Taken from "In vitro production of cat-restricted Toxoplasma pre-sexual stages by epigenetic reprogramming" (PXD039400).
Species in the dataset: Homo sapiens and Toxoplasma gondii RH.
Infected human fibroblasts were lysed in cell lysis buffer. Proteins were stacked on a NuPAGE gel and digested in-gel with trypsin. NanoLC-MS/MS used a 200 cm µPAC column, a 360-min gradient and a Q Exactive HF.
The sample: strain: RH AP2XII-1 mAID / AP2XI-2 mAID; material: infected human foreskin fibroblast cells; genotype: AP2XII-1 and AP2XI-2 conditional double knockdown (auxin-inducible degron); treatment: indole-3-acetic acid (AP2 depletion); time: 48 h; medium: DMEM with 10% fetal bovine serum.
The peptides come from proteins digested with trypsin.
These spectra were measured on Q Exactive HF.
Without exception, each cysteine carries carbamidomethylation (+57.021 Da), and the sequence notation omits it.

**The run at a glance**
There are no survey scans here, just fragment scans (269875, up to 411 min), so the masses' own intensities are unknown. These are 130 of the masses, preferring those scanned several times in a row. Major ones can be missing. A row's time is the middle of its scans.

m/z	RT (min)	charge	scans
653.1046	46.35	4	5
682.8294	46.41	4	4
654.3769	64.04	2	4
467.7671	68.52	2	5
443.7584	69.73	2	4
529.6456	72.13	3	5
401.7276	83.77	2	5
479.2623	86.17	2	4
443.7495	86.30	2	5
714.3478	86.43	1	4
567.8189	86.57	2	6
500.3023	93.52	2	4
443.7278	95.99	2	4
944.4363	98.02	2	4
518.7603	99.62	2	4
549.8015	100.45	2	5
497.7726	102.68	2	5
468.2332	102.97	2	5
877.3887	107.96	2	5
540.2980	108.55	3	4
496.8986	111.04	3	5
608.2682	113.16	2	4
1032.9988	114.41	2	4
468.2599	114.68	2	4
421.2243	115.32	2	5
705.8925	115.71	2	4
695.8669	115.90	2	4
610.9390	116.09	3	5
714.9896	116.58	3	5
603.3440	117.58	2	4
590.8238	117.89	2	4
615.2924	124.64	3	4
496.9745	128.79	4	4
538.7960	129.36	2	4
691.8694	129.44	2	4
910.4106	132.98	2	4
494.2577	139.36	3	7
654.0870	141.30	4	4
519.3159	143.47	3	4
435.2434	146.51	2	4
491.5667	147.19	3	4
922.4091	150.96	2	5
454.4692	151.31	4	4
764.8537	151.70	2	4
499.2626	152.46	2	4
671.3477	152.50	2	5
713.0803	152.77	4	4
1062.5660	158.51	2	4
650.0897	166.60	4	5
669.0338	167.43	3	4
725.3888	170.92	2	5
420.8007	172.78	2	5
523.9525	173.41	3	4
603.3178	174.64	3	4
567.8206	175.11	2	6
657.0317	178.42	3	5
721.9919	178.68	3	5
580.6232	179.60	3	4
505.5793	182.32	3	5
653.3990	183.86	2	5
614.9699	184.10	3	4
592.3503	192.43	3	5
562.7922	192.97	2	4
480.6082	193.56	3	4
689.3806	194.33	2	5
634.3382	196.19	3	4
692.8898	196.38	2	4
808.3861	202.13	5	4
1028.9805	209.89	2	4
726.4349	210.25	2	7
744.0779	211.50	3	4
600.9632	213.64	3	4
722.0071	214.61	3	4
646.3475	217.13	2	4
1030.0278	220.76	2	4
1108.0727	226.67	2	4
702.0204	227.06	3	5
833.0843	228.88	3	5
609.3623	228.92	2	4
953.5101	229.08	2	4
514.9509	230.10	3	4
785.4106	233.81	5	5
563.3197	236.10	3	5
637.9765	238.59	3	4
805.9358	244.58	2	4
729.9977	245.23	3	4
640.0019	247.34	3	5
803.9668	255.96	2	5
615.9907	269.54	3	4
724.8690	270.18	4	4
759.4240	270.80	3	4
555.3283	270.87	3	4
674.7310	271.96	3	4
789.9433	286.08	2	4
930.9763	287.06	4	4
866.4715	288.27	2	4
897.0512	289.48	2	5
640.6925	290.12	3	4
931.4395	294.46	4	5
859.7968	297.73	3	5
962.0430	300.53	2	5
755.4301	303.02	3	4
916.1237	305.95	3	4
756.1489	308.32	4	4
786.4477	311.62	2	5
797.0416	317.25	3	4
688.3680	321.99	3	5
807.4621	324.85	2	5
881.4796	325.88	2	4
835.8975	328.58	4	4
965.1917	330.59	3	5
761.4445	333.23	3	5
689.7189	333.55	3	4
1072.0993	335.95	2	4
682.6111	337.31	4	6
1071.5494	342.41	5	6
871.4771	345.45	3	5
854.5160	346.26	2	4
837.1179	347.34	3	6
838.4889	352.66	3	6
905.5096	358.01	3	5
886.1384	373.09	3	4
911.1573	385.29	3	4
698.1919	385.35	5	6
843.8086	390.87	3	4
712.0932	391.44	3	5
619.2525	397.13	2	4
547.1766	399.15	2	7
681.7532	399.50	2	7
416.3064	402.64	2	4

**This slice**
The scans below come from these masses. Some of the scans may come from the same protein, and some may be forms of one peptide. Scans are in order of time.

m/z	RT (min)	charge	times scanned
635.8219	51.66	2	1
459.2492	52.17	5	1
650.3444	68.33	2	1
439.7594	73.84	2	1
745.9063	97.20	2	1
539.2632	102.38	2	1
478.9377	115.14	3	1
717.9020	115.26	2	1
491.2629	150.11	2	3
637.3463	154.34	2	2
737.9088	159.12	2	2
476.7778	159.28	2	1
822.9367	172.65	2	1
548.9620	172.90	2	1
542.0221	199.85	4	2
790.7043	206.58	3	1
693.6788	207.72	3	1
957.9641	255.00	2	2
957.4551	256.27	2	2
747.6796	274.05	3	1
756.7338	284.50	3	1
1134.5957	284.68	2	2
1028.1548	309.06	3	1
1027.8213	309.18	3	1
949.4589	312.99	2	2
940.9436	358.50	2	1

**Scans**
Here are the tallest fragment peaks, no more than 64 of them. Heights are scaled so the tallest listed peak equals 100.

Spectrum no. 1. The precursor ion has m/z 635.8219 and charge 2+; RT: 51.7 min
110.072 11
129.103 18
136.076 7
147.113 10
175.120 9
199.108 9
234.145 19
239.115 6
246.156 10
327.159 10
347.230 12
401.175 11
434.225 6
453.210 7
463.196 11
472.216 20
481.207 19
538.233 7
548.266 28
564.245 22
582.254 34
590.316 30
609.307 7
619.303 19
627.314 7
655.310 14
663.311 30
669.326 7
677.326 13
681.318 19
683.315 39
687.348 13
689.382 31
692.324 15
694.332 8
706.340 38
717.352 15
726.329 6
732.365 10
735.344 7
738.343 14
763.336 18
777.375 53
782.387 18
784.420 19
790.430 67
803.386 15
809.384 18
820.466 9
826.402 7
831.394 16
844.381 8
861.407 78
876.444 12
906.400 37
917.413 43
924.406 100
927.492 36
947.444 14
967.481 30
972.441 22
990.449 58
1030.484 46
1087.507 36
Assigned peaks: y1 +K 147.113; y2 +S 234.145; y3 +L 347.230; y6 +GAD 590.316; y7 +V 689.382; y8 +T 790.430; y9 +H 927.492; b4 481.207; b5 +T 582.254; b6 +V 681.318; b7 +G 738.343; b8 +A 809.384; b9 +D 924.406; y1-H2O 129.103; b4-H2O 463.196; b5-H2O 564.245; b6-H2O 663.311; b9-H2O 906.400; a4 453.210; immonium H 110.072
Best candidate: (ac)-AETHTVGADLSK [confident]

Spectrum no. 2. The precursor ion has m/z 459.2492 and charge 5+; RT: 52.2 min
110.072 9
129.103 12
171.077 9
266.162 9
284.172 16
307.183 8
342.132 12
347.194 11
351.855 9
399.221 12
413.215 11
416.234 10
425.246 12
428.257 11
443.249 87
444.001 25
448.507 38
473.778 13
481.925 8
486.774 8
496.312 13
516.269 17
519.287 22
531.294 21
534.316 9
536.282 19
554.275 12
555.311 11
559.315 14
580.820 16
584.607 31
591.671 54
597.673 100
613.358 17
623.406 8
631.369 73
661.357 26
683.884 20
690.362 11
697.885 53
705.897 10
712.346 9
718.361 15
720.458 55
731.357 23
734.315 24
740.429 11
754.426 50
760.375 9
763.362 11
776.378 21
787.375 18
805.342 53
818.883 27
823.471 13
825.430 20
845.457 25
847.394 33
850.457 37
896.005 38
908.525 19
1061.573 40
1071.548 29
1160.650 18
Assigned peaks: y2 +HK 284.172; y4 +HI 534.316; y5 +P 631.369; y7 +DV 845.457; y9 +PE 1071.548; y9++ 536.282; y16++ 896.005; y16+++ 597.673; y1-H2O 129.103; y2-H2O 266.162; internal-PED 342.132; immonium H 110.072
Best candidate: ESPSTPGLRPAKPEDVPHIHK [fairly confident]

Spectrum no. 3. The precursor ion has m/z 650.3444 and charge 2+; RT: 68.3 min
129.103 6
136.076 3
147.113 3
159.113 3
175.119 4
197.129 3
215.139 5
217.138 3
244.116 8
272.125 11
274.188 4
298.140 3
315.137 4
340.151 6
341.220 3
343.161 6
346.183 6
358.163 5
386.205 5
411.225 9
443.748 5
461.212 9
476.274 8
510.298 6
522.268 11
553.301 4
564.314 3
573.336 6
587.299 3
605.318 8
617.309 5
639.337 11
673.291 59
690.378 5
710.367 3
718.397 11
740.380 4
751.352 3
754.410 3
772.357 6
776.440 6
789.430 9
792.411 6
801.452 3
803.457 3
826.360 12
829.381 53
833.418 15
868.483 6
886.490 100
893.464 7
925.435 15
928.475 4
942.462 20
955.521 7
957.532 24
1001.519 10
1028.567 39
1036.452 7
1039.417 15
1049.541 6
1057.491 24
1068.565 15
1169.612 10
Assigned peaks: y1 +K 147.113; y4 +VET 476.274; y5 +E 605.318; y6 +L 718.397; y7 +A 789.430; y8 +P 886.490; y8++ 443.748; y9 +A 957.532; y10 +A 1028.567; y11++ +V 564.314; b3 +DGV 272.125; b4 +A 343.161; y1-H2O 129.103; y5-H2O 587.299; y8-H2O 868.483; internal-PALE 411.225; internal-PALEVE 639.337
Best candidate: DGVAAPALEVETK [confident]
Probably co-isolated: EIDIGVPDDNGR, charge 2, m/z 650.31; its peaks: y1 175.119; y3 346.183; b3 358.163; y4 461.212; y6 673.291; y7 772.357; y8 829.381; y9 942.462; y10 1057.491

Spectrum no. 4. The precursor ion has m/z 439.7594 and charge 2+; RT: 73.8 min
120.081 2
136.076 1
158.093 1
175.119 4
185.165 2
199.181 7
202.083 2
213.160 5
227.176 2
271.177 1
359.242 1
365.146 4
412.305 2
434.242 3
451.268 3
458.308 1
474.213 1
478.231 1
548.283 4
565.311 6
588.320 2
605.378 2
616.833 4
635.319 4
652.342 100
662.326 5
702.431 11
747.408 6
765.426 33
Assigned peaks: y1 +R 175.119; y3 +YL 451.268; y4 +N 565.311; y5 +S 652.342; y6 +L 765.426; b2 +LL 227.176; y1-NH3 158.093; y2-NH3 271.177; y3-NH3 434.242; y4-NH3 548.283; y5-NH3 635.319; a2 199.181; internal-SNY 365.146; internal-LSNY 478.231; immonium Y 136.076
Best candidate: LLSNYLR [confident]
Probably co-isolated: SGGMERPFVLAR, charge 3, m/z 440.57; its peaks: b3 202.083; y3 359.242; y4 458.308; y5 605.378; y6 702.431

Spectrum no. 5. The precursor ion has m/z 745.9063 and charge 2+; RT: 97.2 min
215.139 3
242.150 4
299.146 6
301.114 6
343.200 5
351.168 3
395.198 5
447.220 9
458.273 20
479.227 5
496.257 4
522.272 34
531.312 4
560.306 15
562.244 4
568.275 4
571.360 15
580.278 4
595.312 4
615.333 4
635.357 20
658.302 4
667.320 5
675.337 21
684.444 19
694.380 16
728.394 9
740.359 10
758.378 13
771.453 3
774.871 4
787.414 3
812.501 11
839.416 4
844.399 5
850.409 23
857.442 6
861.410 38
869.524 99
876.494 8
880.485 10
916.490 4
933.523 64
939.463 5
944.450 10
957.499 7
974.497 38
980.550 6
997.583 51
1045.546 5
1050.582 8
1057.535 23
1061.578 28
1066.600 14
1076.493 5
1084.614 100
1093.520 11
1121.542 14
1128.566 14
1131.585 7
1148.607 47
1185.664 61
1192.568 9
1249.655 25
Assigned peaks: y4 522.272; y5 +I 635.357; y7 +QL 876.494; y8 +G 933.523; y9 +Q 1061.578; y10 +S 1148.607; y11 +T 1249.655; b3 +GAL 242.150; b4 +T 343.200; y4-CH4SO 458.273; y5-CH4SO 571.360; y6-CH4SO 684.444; y7-CH4SO 812.501; y8-CH4SO 869.524; y8-NH3 916.490; y9-CH4SO 997.583; y10-CH4SO 1084.614; y10-NH3 1131.585; y11-CH4SO 1185.664; b9-NH3 839.416
Best candidate: GALTSQGQLISLM(ox)R [confident]
Probably co-isolated: DGQAM(ox)LWDLNEGK, charge 2, m/z 746.84; its peaks: b3 301.114; y4 447.220; y5 560.306; y6 675.337; y7 861.410; y8 974.497; y10 1192.568

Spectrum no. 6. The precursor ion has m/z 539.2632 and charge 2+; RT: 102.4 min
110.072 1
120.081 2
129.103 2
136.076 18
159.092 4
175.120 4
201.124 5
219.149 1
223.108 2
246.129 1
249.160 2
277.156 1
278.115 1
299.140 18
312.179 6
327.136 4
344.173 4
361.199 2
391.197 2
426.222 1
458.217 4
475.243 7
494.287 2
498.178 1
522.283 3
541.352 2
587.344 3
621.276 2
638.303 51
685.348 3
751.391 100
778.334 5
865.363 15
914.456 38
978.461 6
Assigned peaks: y1 +R 175.120; y2 +W 361.199; y3 +N 475.243; y4 +Y 638.303; y5 +I 751.391; y6 +Y 914.456; b2 +YY 327.136; y2-NH3 344.173; y3-NH3 458.217; y4-NH3 621.276; a2 299.140; internal-YI-CO 249.160; internal-YI 277.156; internal-YN 278.115; internal-IYN 391.197; immonium Y 136.076; immonium W 159.092
Best candidate: YYIYNWR [leaning]; alternatively YYLYNWR [doubtful]
Leucine and isoleucine cannot be told apart here.

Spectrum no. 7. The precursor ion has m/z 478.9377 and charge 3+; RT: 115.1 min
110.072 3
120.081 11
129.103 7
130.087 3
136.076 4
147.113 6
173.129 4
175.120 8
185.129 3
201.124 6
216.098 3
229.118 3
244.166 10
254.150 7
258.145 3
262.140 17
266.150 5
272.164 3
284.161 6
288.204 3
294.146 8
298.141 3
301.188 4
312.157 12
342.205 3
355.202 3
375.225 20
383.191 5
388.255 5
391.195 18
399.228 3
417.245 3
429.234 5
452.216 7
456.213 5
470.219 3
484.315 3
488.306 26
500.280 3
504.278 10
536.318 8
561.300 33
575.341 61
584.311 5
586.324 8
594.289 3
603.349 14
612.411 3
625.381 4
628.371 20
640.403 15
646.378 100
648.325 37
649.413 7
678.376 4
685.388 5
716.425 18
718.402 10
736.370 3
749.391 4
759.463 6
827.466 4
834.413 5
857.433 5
Assigned peaks: y1 +R 175.120; y3 +SE 391.195; y4 +L 504.278; y5 +G 561.300; y6 +S 648.325; b4 484.315; b6 +VG 640.403; y8-H2O 834.413; a6 612.411; internal-SGL 258.145; internal-IEV 342.205; internal-IEVG 399.228; immonium F 120.081
Best candidate: KLIEVGFSGLSER [confident]

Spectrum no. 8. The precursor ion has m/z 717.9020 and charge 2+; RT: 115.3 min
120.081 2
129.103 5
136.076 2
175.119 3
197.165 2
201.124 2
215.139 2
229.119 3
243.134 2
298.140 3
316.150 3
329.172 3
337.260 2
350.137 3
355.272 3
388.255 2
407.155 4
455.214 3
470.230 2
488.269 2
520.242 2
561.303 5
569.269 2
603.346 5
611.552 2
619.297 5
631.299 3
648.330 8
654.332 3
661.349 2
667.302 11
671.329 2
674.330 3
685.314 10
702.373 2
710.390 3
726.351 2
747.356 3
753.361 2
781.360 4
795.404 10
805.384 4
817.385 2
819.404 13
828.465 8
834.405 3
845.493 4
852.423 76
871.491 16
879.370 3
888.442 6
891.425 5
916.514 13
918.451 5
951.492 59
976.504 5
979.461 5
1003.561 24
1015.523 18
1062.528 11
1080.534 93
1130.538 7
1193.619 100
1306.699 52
Same neutral mass as scan 7, at another charge and at about the same time. Shared peaks include that scan's y1, y5 and y6.
Assigned peaks: y1 +R 175.119; y5 561.303; y6 +S 648.330; y7 +F 795.404; y8 +G 852.423; y9 +V 951.492; y10 +E 1080.534; y11 +I 1193.619; y12 +L 1306.699; b3 +KLI 355.272; y8-H2O 834.405; y10-H2O 1062.528; b3-H2O 337.260; internal-LS 201.124; internal-IE-CO 215.139; internal-EV 229.119; internal-IE 243.134; immonium F 120.081
Best candidate: KLIEVGFSGLSER [confident]

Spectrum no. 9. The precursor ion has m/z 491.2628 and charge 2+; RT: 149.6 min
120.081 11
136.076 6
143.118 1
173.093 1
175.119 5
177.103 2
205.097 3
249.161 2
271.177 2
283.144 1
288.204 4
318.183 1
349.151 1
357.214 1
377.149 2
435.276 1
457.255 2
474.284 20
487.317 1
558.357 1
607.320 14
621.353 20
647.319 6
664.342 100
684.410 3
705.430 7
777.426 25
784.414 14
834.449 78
Assigned peaks: y1 +R 175.119; y2 +L 288.204; y3 +F 435.276; y5 +DG 607.320; y6 +G 664.342; y7 +I 777.426; y8 +G 834.449; b2 +FG 205.097; b3 +I 318.183; y2-NH3 271.177; y4-H2O 474.284; y6-NH3 647.319; a2 177.103; internal-GDGF 377.149; immonium F 120.081
Best candidate: FGIGDGFLR [confident]

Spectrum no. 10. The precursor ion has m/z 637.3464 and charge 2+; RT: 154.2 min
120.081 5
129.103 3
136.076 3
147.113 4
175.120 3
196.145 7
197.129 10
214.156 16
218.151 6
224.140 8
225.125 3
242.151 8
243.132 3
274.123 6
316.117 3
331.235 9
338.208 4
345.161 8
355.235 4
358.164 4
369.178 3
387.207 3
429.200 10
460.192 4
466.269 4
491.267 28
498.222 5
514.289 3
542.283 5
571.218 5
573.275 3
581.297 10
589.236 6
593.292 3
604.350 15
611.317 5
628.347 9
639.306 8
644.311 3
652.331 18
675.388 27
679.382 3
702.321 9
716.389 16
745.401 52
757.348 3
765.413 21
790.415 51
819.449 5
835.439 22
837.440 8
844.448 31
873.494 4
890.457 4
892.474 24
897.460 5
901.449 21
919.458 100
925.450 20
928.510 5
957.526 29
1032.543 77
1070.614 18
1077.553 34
Assigned peaks: y1 +K 147.113; y2 +A 218.151; y3 +L 331.235; y4 +C 491.267; y5 +L 604.350; y6 +A 675.388; y7 +D 790.415; y8 +E 919.458; y9 +I 1032.543; b2 +QL 242.151; b3 +I 355.235; y1-H2O 129.103; y8-H2O 901.449; b2-H2O 224.140; b2-NH3 225.125; b3-NH3 338.208; b4-H2O 466.269; b5-H2O 581.297; b6-H2O 652.331; b7-H2O 765.413; b8-H2O 925.450; a2 214.156; parent-H2O++ 628.347; internal-LC 274.123; internal-EDA 316.117; internal-ALC 345.161; internal-IED 358.164; internal-LCL 387.207; internal-IEDA 429.200
Best candidate: QLIEDALCLAK [confident]

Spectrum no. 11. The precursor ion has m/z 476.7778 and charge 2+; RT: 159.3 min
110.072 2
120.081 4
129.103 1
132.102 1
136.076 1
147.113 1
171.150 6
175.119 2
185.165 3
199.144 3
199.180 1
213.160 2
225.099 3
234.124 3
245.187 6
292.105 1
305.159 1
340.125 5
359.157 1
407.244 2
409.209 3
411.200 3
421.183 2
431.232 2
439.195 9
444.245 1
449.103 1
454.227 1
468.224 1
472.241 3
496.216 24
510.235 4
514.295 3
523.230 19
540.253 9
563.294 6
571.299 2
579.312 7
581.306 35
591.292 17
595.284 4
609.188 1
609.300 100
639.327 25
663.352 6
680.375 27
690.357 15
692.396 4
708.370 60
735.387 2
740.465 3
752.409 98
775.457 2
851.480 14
Assigned peaks: y1 +L 132.102; y2 +L 245.187; b2 +HS 225.099; b3 +D 340.125; b4 +V 439.195; b5 +G 496.216; b6 +L 609.300; b7 +V 708.370; b4-H2O 421.183; b6-H2O 591.292; b7-H2O 690.357; a4 411.200; a5 468.224; a6 581.306; a7 680.375; internal-LV-CO 185.165; internal-LV 213.160; internal-SDVG 359.157; immonium H 110.072
Best candidate: HSDVGLVLL [confident]

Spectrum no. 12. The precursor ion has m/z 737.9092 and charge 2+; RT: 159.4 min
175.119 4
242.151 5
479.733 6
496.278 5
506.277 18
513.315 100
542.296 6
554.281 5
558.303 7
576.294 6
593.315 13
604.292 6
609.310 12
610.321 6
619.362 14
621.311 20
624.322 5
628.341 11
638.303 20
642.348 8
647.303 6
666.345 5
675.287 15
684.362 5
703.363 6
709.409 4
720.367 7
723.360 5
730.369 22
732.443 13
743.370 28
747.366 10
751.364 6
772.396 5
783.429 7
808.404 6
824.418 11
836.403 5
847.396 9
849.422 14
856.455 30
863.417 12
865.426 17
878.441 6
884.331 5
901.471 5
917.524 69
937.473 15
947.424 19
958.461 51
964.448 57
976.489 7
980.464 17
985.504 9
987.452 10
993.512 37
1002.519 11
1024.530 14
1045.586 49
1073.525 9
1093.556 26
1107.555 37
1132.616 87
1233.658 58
Compared with scan 5, this peptide measures about 15.99 Da lighter. Shared peaks include that scan's b3. Shifted by that mass: that scan's y4 to 506.277, y5 to 619.362, y8 to 917.524, y9 to 1045.586, y10 to 1132.616.
Assigned peaks: y1 +R 175.119; y4 +SLM 506.277; y5 +I 619.362; y6 +L 732.443; y8 +GQ 917.524; y9 +Q 1045.586; y10 +S 1132.616; y11 +T 1233.658; b3 +GAL 242.151; b8 743.370; b9 +L 856.455; y10-NH3++ 558.303
Best candidate: GALTSQGQLISLMR [confident]

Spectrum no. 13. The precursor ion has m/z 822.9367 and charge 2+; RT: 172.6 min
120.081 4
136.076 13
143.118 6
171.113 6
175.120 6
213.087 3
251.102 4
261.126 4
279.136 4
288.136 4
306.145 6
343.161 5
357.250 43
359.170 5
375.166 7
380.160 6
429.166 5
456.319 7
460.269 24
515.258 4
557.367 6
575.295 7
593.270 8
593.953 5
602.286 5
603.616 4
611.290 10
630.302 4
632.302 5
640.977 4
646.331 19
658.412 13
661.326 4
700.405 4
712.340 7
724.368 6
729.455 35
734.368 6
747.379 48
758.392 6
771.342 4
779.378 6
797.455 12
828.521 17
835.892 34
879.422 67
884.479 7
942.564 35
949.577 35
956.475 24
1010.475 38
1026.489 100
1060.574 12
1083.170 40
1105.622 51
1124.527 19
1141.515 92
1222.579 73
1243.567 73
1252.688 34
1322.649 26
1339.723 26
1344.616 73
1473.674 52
Assigned peaks: y3 +PLK 357.250; y4 +V 456.319; y5 +T 557.367; y6 +T 658.412; y7 +A 729.455; y8 +V 828.521; y9 +N 942.564; y10 +Y 1105.622; y11 +F 1252.688; y12 +S 1339.723; b3 +AAY 306.145; b3-H2O 288.136; b4-H2O 375.166; immonium F 120.081; immonium Y 136.076
Best candidate: AAYSFYNVATTVPLK [confident]
Probably co-isolated: AVETTDFMTADWVR, charge 2, m/z 821.38; its peaks: b2 171.113; y1 175.120; y3 460.269; y4 575.295; y5 646.331; y6 747.379

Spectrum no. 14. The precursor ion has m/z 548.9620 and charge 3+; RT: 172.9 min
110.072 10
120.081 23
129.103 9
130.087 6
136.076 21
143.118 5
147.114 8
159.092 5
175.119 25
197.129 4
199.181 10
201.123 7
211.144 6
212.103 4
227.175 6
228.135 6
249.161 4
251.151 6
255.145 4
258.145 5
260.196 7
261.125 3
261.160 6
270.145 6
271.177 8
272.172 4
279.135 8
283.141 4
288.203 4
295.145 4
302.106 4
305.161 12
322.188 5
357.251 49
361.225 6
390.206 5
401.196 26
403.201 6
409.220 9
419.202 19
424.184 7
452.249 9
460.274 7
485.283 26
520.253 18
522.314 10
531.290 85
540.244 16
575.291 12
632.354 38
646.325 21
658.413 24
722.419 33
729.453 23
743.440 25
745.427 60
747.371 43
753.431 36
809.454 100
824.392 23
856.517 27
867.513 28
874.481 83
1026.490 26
Same neutral mass as scan 13, at another charge and at about the same time. Recurring here: that scan's y3, y6 and y7.
Assigned peaks: y1 +K 147.114; y2 +L 260.196; y3 +P 357.251; y6 +TTV 658.413; y7 +A 729.453; b5 540.244; y1-H2O 129.103; y1-NH3 130.087; immonium F 120.081; immonium Y 136.076
Best candidate: AAYSFYNVATTVPLK [fairly confident]

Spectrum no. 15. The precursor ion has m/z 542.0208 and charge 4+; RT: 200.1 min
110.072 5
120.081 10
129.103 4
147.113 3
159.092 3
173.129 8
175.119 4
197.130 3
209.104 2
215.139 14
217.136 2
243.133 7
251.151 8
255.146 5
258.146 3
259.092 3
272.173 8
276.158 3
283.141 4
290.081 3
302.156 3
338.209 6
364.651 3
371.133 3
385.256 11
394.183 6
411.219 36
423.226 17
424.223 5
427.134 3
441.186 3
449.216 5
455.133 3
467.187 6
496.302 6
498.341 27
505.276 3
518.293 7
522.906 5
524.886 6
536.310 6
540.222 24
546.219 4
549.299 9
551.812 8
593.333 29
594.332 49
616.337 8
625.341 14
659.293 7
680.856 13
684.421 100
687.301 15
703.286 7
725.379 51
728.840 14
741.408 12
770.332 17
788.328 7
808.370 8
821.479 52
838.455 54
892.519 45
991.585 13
Assigned peaks: y1 +R 175.119; y2 +P 272.173; y3 +L 385.256; y4 +L 498.341; y5 +W 684.421; y6 +H 821.479; y7 +A 892.519; y8 +V 991.585; y8++ 496.302; y10++ +EE 625.341; b2 +LH 251.151; b4 +CE 540.222; b5 +F 687.301; y2-NH3 255.146; y9-H2O++ 551.812; y10-H2O++ 616.337; y11-NH3++ 680.856; b6-H2O 770.332; internal-AH 209.104; internal-EE 259.092; internal-CE 290.081; immonium H 110.072; immonium F 120.081; immonium W 159.092
Best candidate: LHCEFTQEEVAHWLLPR [confident]

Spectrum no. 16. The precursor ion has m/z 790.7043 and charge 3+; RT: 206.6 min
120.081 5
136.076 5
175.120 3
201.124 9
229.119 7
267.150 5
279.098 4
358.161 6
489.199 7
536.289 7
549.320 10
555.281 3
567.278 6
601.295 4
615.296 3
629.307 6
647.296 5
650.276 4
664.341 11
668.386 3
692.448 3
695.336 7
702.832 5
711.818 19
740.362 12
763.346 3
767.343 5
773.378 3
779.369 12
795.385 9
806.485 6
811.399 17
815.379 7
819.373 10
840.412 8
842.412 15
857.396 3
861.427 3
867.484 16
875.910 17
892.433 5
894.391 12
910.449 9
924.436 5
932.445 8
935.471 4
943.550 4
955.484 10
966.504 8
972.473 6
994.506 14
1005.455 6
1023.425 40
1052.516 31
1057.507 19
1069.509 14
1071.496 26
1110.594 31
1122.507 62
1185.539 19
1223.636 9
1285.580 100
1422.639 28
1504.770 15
Assigned peaks: y1 +R 175.120; y4 +NLF 549.320; y5 +D 664.341; y6 +D 779.369; y7 +D 894.391; y8 +E 1023.425; y9 +V 1122.507; y10 +Y 1285.580; y11 +H 1422.639; y11++ 711.818; y13++ +SQ 819.373; y14++ +L 875.910; y15++ +L 932.445; y17++ +YD 1071.496; b2 +EV 229.119; y12-NH3++ 767.343; b4-H2O 489.199; a2 201.124; internal-YD 279.098; immonium F 120.081; immonium Y 136.076
Best candidate: EVYDLLSQHYVEDDDNLFR [confident]
Probably co-isolated: FGAFHSPALEDADFDGKPMVLVAGQYSTGK, charge 4, m/z 789.64; its peaks: y5 555.281; b6 647.296; y7 740.362; y8 811.399; b10 1057.507

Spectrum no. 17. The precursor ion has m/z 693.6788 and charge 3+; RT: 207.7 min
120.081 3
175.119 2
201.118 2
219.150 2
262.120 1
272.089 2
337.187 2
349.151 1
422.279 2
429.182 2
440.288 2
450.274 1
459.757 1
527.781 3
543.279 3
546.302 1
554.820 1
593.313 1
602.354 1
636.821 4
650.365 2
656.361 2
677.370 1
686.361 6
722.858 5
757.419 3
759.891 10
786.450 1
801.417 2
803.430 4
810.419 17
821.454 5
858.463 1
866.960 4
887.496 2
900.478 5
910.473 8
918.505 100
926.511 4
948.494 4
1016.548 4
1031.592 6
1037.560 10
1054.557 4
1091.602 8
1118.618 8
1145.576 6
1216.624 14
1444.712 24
Assigned peaks: y4 543.279; y5 +L 656.361; y6 +F 803.430; y8 +VN 1016.548; y9 +E 1145.576; y10 +A 1216.624; y12 +PM 1444.712; y12++ 722.858; a2 219.150; internal-PMAE 429.182; immonium F 120.081
Best candidate: VFSDSVPMAEVNFLCVHK [fairly confident]

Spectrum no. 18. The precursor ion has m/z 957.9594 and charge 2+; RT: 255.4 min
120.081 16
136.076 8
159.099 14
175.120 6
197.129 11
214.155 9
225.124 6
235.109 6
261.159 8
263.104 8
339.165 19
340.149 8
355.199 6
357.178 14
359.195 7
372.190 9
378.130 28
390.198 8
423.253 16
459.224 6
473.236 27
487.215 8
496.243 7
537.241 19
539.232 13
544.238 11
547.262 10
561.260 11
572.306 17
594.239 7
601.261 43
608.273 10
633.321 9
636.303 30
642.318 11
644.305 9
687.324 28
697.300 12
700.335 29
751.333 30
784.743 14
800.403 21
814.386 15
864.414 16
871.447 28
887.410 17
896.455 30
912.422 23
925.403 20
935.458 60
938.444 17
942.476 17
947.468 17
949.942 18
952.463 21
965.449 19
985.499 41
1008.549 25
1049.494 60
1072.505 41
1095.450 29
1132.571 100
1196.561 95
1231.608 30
Assigned peaks: y2 +NK 261.159; y3 +E 390.198; y4 +M(ox) 537.241; y5 +V 636.303; y6 +D 751.333; y7 +L 864.414; y8 +A 935.458; y9 +N 1049.494; y10 +F 1196.561; b3 +QLD 357.178; y3-H2O 372.190; y4-CH4SO 473.236; y5-CH4SO 572.306; y8-H2O++ 459.224; y9-CH4SO 985.499; y10-CH4SO 1132.571; b2-NH3 225.124; b3-H2O 339.165; b3-NH3 340.149; b4-NH3 487.215; b5-H2O 601.261; b6-H2O 700.335; a2 214.155; internal-DFD 378.130; immonium F 120.081
Best candidate: QLDFDVFNALDVM(ox)ENK at M+1 [confident]

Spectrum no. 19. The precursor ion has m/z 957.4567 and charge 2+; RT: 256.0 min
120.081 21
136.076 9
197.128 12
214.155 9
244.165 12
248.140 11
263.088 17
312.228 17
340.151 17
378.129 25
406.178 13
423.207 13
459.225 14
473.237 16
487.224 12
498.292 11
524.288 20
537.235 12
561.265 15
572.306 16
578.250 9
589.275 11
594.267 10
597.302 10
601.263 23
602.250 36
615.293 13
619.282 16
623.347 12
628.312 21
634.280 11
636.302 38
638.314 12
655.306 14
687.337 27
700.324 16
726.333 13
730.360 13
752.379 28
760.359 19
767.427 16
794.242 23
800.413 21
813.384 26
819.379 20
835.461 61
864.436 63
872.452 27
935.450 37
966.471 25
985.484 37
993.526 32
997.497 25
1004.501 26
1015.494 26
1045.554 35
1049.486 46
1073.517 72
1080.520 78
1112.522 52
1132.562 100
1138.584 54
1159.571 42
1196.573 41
Assigned peaks: y4 537.235; y5 +V 636.302; y8 +ALD 935.450; y9 +N 1049.486; y10 +F 1196.573; b5 619.282; y4-CH4SO 473.237; y5-CH4SO 572.306; y7-CH4SO 800.413; y8-H2O++ 459.225; y10-CH4SO 1132.562; b3-NH3 340.151; b4-NH3 487.224; b5-H2O 601.263; b5-NH3 602.250; b6-H2O 700.324; a2 214.155; internal-DFD 378.129; immonium F 120.081
Best candidate: QLDFDVFNALDVM(ox)ENK [fairly confident]

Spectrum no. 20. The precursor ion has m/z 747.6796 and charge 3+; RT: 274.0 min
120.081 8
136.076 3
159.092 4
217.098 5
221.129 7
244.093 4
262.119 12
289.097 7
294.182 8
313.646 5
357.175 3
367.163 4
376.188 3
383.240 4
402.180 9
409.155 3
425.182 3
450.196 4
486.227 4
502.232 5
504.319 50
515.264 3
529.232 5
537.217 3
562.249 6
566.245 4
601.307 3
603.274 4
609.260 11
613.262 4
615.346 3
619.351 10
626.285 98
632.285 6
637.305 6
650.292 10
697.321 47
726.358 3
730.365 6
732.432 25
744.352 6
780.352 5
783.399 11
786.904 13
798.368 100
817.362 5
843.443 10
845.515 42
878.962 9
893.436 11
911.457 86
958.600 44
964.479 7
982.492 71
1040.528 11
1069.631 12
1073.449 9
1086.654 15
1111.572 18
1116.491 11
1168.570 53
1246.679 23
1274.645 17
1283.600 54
Assigned peaks: y4 529.232; y5 +P 626.285; y5++ 313.646; y6 +A 697.321; y7 +T 798.368; y8 +L 911.457; y9 +A 982.492; y10 +W 1168.570; y11 +D 1283.600; b2 +FN 262.119; b3 +Y 425.182; y5-NH3 609.260; y7-H2O 780.352; y8-H2O 893.436; y9-H2O 964.479; internal-DFL 376.188; immonium F 120.081; immonium Y 136.076; immonium W 159.092
Best candidate: FNYSADFLDWALTAPGCHR [confident]
Probably co-isolated: TFCQLILDPIFK, charge 2, m/z 747.91; its peaks: y2 294.182; b3 409.155; y4 504.319; b4 537.217; y6 732.432; y7 845.515; y8 958.600; y9 1086.654

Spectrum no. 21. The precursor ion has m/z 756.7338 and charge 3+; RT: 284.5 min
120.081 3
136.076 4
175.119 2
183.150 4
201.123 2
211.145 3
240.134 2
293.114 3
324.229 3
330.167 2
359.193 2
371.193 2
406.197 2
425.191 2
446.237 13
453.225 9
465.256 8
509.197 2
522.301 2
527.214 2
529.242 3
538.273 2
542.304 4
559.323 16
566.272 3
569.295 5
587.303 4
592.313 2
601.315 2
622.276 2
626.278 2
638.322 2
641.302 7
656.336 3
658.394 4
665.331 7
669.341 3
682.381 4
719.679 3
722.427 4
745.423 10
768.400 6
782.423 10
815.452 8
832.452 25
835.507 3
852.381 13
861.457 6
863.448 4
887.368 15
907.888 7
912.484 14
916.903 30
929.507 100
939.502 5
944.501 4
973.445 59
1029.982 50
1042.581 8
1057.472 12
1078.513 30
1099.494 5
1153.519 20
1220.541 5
Assigned peaks: y4 446.237; y5 +I 559.323; y6 +V 658.394; y7 +S 745.423; y8 +S 832.452; y9 +P 929.507; y9++ 465.256; y10 +L 1042.581; b4 359.193; b6 +DL 587.303; y9-NH3 912.484; b3-H2O 240.134; b6-H2O 569.295; b7-H2O 682.381; internal-TDL 330.167; internal-PSSV 371.193; internal-YEL 406.197; internal-SFYE 527.214; immonium F 120.081; immonium Y 136.076
Best candidate: GTVTDLISFYELPSSVIGNQK [fairly confident]

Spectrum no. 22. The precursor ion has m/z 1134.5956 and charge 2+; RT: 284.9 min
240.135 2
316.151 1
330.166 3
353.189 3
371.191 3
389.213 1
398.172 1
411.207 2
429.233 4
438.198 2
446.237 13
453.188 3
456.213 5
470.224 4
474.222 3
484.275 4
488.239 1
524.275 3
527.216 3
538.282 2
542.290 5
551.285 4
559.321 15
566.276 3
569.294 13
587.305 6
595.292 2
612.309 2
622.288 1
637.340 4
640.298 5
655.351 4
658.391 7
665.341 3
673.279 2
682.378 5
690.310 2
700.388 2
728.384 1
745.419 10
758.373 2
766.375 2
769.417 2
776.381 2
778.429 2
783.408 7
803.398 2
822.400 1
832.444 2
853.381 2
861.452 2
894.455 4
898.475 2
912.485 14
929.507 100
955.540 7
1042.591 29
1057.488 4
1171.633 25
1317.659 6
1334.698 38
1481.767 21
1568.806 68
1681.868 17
Same neutral mass as scan 21, at another charge and at about the same time. Recurring here: that scan's b6, y4, y5, y6, y7, y9 and y10.
Assigned peaks: y3 +NQK 389.213; y4 +G 446.237; y5 +I 559.321; y6 +V 658.391; y7 +S 745.419; y9 +PS 929.507; y10 +L 1042.591; y11 +E 1171.633; y12 +Y 1334.698; y13 +F 1481.767; y14 +S 1568.806; y15 +I 1681.868; b5 474.222; b6 +L 587.305; b7 +I 700.388; y5-NH3 542.290; y9-NH3 912.485; b3-H2O 240.135; b5-H2O 456.213; b6-H2O 569.294; b7-H2O 682.378; b8-H2O 769.417; internal-VTD 316.151; internal-TDL 330.166; internal-PSSV 371.191; internal-SFY 398.172; internal-VTDL 429.233; internal-PSSVI 484.275; internal-SFYE 527.216
Best candidate: GTVTDLISFYELPSSVIGNQK [confident]

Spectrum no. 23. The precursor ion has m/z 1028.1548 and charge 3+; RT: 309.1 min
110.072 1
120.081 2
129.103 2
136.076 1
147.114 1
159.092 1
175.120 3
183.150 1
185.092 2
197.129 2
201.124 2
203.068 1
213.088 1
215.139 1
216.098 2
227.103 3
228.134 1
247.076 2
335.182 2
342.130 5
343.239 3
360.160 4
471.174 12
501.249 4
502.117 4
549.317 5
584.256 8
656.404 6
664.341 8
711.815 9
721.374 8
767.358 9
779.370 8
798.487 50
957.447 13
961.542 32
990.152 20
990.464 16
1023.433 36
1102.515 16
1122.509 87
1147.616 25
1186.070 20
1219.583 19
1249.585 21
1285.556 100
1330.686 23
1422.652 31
Assigned peaks: y1 +R 175.120; y4 +NLF 549.317; y5 +D 664.341; y6 +D 779.370; y8 +ED 1023.433; y9 +V 1122.509; y10 +Y 1285.556; y11 +H 1422.652; y11++ 711.815; y20++ 1249.585; b2 +DP 213.088; b3 +E 342.130; b4 +E 471.174; b5 +L 584.256; a2 185.092; internal-LS 201.124; internal-SQ 216.098; internal-PE 227.103; internal-NL 228.134; immonium H 110.072; immonium F 120.081; immonium Y 136.076
Best candidate: DPEELKEVYDLLSQHYVEDDDNLFR at M+1 [confident]

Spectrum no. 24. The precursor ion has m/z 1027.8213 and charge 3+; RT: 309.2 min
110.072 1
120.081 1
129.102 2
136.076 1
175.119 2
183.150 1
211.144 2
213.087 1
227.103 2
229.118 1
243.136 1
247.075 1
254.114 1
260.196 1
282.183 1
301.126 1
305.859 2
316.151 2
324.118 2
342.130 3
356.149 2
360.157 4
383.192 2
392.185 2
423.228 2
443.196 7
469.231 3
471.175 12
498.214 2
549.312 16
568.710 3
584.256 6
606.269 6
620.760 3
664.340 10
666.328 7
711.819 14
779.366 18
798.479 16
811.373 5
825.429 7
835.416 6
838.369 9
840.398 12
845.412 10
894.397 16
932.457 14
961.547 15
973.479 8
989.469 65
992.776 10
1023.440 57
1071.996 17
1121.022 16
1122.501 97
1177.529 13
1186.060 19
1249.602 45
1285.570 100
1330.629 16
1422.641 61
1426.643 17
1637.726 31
Against scan 16, this peptide measures about 711.35 Da heavier. Shared peaks include scan 16's y6, y7, y8, y9, y10, y11, y11++ and y15++.
Assigned peaks: y1 +R 175.119; y4 +NLF 549.312; y5 +D 664.340; y6 +D 779.366; y7 +D 894.397; y8 +E 1023.440; y9 +V 1122.501; y10 +Y 1285.570; y11 +H 1422.641; y11++ 711.819; y13 +SQ 1637.726; y15++ +LL 932.457; y18++ +VYD 1121.022; y20++ +KE 1249.602; y24+++ 989.469; b2 +DP 213.087; b3 +E 342.130; b4 +E 471.175; b5 +L 584.256; b11++ 666.328; y23-NH3++ 1426.643; b3-H2O 324.118; internal-PE 227.103; internal-EV 229.118; internal-EL 243.136; internal-EVY 392.185; internal-PEEL 469.231; immonium H 110.072; immonium F 120.081; immonium Y 136.076
Best candidate: DPEELKEVYDLLSQHYVEDDDNLFR [confident]

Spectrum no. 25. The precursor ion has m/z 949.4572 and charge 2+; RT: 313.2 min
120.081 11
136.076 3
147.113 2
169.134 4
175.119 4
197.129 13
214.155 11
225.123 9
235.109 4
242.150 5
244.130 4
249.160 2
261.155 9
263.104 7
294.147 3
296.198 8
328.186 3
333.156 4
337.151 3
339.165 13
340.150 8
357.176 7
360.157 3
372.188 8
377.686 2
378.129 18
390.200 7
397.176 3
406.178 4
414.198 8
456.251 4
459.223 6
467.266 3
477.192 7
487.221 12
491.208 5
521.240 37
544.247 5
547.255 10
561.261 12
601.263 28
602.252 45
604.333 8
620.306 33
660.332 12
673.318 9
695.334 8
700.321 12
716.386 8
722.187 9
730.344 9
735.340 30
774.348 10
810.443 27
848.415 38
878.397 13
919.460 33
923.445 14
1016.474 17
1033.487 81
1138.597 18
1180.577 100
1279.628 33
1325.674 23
Relative to scan 19, this peptide measures about 16.00 Da lighter. Moved by the same mass: scan 19's y4 to 521.240, y5 to 620.306, y8 to 919.460, y9 to 1033.487, y10 to 1180.577.
Assigned peaks: y1 +K 147.113; y2 +N 261.155; y3 +E 390.200; y4 +M 521.240; y5 +V 620.306; y6 +D 735.340; y7 +L 848.415; y8 +A 919.460; y9 +N 1033.487; y10 +F 1180.577; y11 +V 1279.628; b2 +QL 242.150; b3 +D 357.176; y2-NH3 244.130; y3-H2O 372.188; y9-NH3 1016.474; b2-NH3 225.123; b3-H2O 339.165; b3-NH3 340.150; b4-NH3 487.221; b5-H2O 601.263; b5-NH3 602.252; b6-H2O 700.321; a2 214.155; internal-DF-CO 235.109; internal-DF 263.104; internal-LDV 328.186; internal-FNA 333.156; internal-VME 360.157; internal-DFD 378.129; internal-NALD 414.198; immonium F 120.081
Best candidate: QLDFDVFNALDVMENK [confident]

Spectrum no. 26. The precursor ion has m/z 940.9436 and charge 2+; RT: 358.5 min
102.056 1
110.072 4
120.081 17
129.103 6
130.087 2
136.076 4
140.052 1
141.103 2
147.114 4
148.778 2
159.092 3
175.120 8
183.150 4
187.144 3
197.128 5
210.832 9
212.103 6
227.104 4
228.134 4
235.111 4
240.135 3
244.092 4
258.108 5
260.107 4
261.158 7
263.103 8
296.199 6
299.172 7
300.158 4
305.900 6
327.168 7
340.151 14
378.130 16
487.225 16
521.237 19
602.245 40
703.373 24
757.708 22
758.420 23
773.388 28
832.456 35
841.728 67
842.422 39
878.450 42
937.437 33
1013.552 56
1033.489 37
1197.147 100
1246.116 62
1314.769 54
Compared with scan 25, this peptide measures about 17.03 Da lighter. The peaks in common include that scan's y1, y2, y4 and y9. Shifted by that mass: scan 25's b3 to 340.151.
Assigned peaks: y1 +K 147.114; y2 +N 261.158; y4 +ME 521.237; y9 1033.489; b3 +(pyro)-QLD 340.151; b4 +F 487.225; b5 +D 602.245; y1-H2O 129.103; y1-NH3 130.087; a2 197.128; immonium E 102.056; immonium F 120.081
Best candidate: (pyro)-QLDFDVFNALDVMENK [fairly confident]

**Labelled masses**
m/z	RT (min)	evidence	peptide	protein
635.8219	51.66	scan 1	(ac)-AETHTVGADLSK	Glycylpeptide N-tetradecanoyltransferase (A0A125YVL3)
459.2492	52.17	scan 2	ESPSTPGLRPAKPEDVPHIHK	Glycylpeptide N-tetradecanoyltransferase (A0A125YVL3)
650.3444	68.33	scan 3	DGVAAPALEVETK	Glycylpeptide N-tetradecanoyltransferase (A0A125YVL3)
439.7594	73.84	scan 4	LLSNYLR	Glycylpeptide N-tetradecanoyltransferase (A0A125YVL3)
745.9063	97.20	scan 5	GALTSQGQLISLM(ox)R	Glycylpeptide N-tetradecanoyltransferase (A0A125YVL3)
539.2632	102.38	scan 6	YYIYNWR (I or L uncertain)	Glycylpeptide N-tetradecanoyltransferase (A0A125YVL3)
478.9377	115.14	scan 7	KLIEVGFSGLSER	Glycylpeptide N-tetradecanoyltransferase (A0A125YVL3)
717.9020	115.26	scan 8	KLIEVGFSGLSER	Glycylpeptide N-tetradecanoyltransferase (A0A125YVL3)
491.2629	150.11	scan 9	FGIGDGFLR	Glycylpeptide N-tetradecanoyltransferase (A0A125YVL3)
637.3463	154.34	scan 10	QLIEDALCLAK	Glycylpeptide N-tetradecanoyltransferase (A0A125YVL3)
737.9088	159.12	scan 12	GALTSQGQLISLMR	Glycylpeptide N-tetradecanoyltransferase (A0A125YVL3)
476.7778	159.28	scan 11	HSDVGLVLL	Glycylpeptide N-tetradecanoyltransferase (A0A125YVL3)
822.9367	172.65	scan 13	AAYSFYNVATTVPLK	Glycylpeptide N-tetradecanoyltransferase (A0A125YVL3)
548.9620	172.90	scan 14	AAYSFYNVATTVPLK	Glycylpeptide N-tetradecanoyltransferase (A0A125YVL3)
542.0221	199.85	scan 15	LHCEFTQEEVAHWLLPR	Glycylpeptide N-tetradecanoyltransferase (A0A125YVL3)
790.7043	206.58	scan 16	EVYDLLSQHYVEDDDNLFR	Glycylpeptide N-tetradecanoyltransferase (A0A125YVL3)
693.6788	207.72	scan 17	VFSDSVPMAEVNFLCVHK	Glycylpeptide N-tetradecanoyltransferase (A0A125YVL3)
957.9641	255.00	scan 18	QLDFDVFNALDVM(ox)ENK at M+1	Glycylpeptide N-tetradecanoyltransferase (A0A125YVL3)
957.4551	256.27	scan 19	QLDFDVFNALDVM(ox)ENK	Glycylpeptide N-tetradecanoyltransferase (A0A125YVL3)
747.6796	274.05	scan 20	FNYSADFLDWALTAPGCHR	Glycylpeptide N-tetradecanoyltransferase (A0A125YVL3)
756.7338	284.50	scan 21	GTVTDLISFYELPSSVIGNQK	Glycylpeptide N-tetradecanoyltransferase (A0A125YVL3)
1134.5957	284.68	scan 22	GTVTDLISFYELPSSVIGNQK	Glycylpeptide N-tetradecanoyltransferase (A0A125YVL3)
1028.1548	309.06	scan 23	DPEELKEVYDLLSQHYVEDDDNLFR at M+1	Glycylpeptide N-tetradecanoyltransferase (A0A125YVL3)
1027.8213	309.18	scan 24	DPEELKEVYDLLSQHYVEDDDNLFR	Glycylpeptide N-tetradecanoyltransferase (A0A125YVL3)
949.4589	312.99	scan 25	QLDFDVFNALDVMENK	Glycylpeptide N-tetradecanoyltransferase (A0A125YVL3)
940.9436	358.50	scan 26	(pyro)-QLDFDVFNALDVMENK	Glycylpeptide N-tetradecanoyltransferase (A0A125YVL3)

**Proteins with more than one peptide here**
- Scans 1, 2, 3, 4, 5, 6, 7, 8, 9, 10, 11, 12, 13, 14, 15, 16, 17, 18, 19, 20, 21, 22, 23, 24, 25 and 26: 18 peptides of Glycylpeptide N-tetradecanoyltransferase (BN1205_039310, A0A125YVL3, Toxoplasma gondii). These scans cover residues 2-26, 53-66, 132-175, 202-219, 272-284, 298-325, 329-345, 359-379, 385-426, 434-449 and 455-463 of its 463 residues.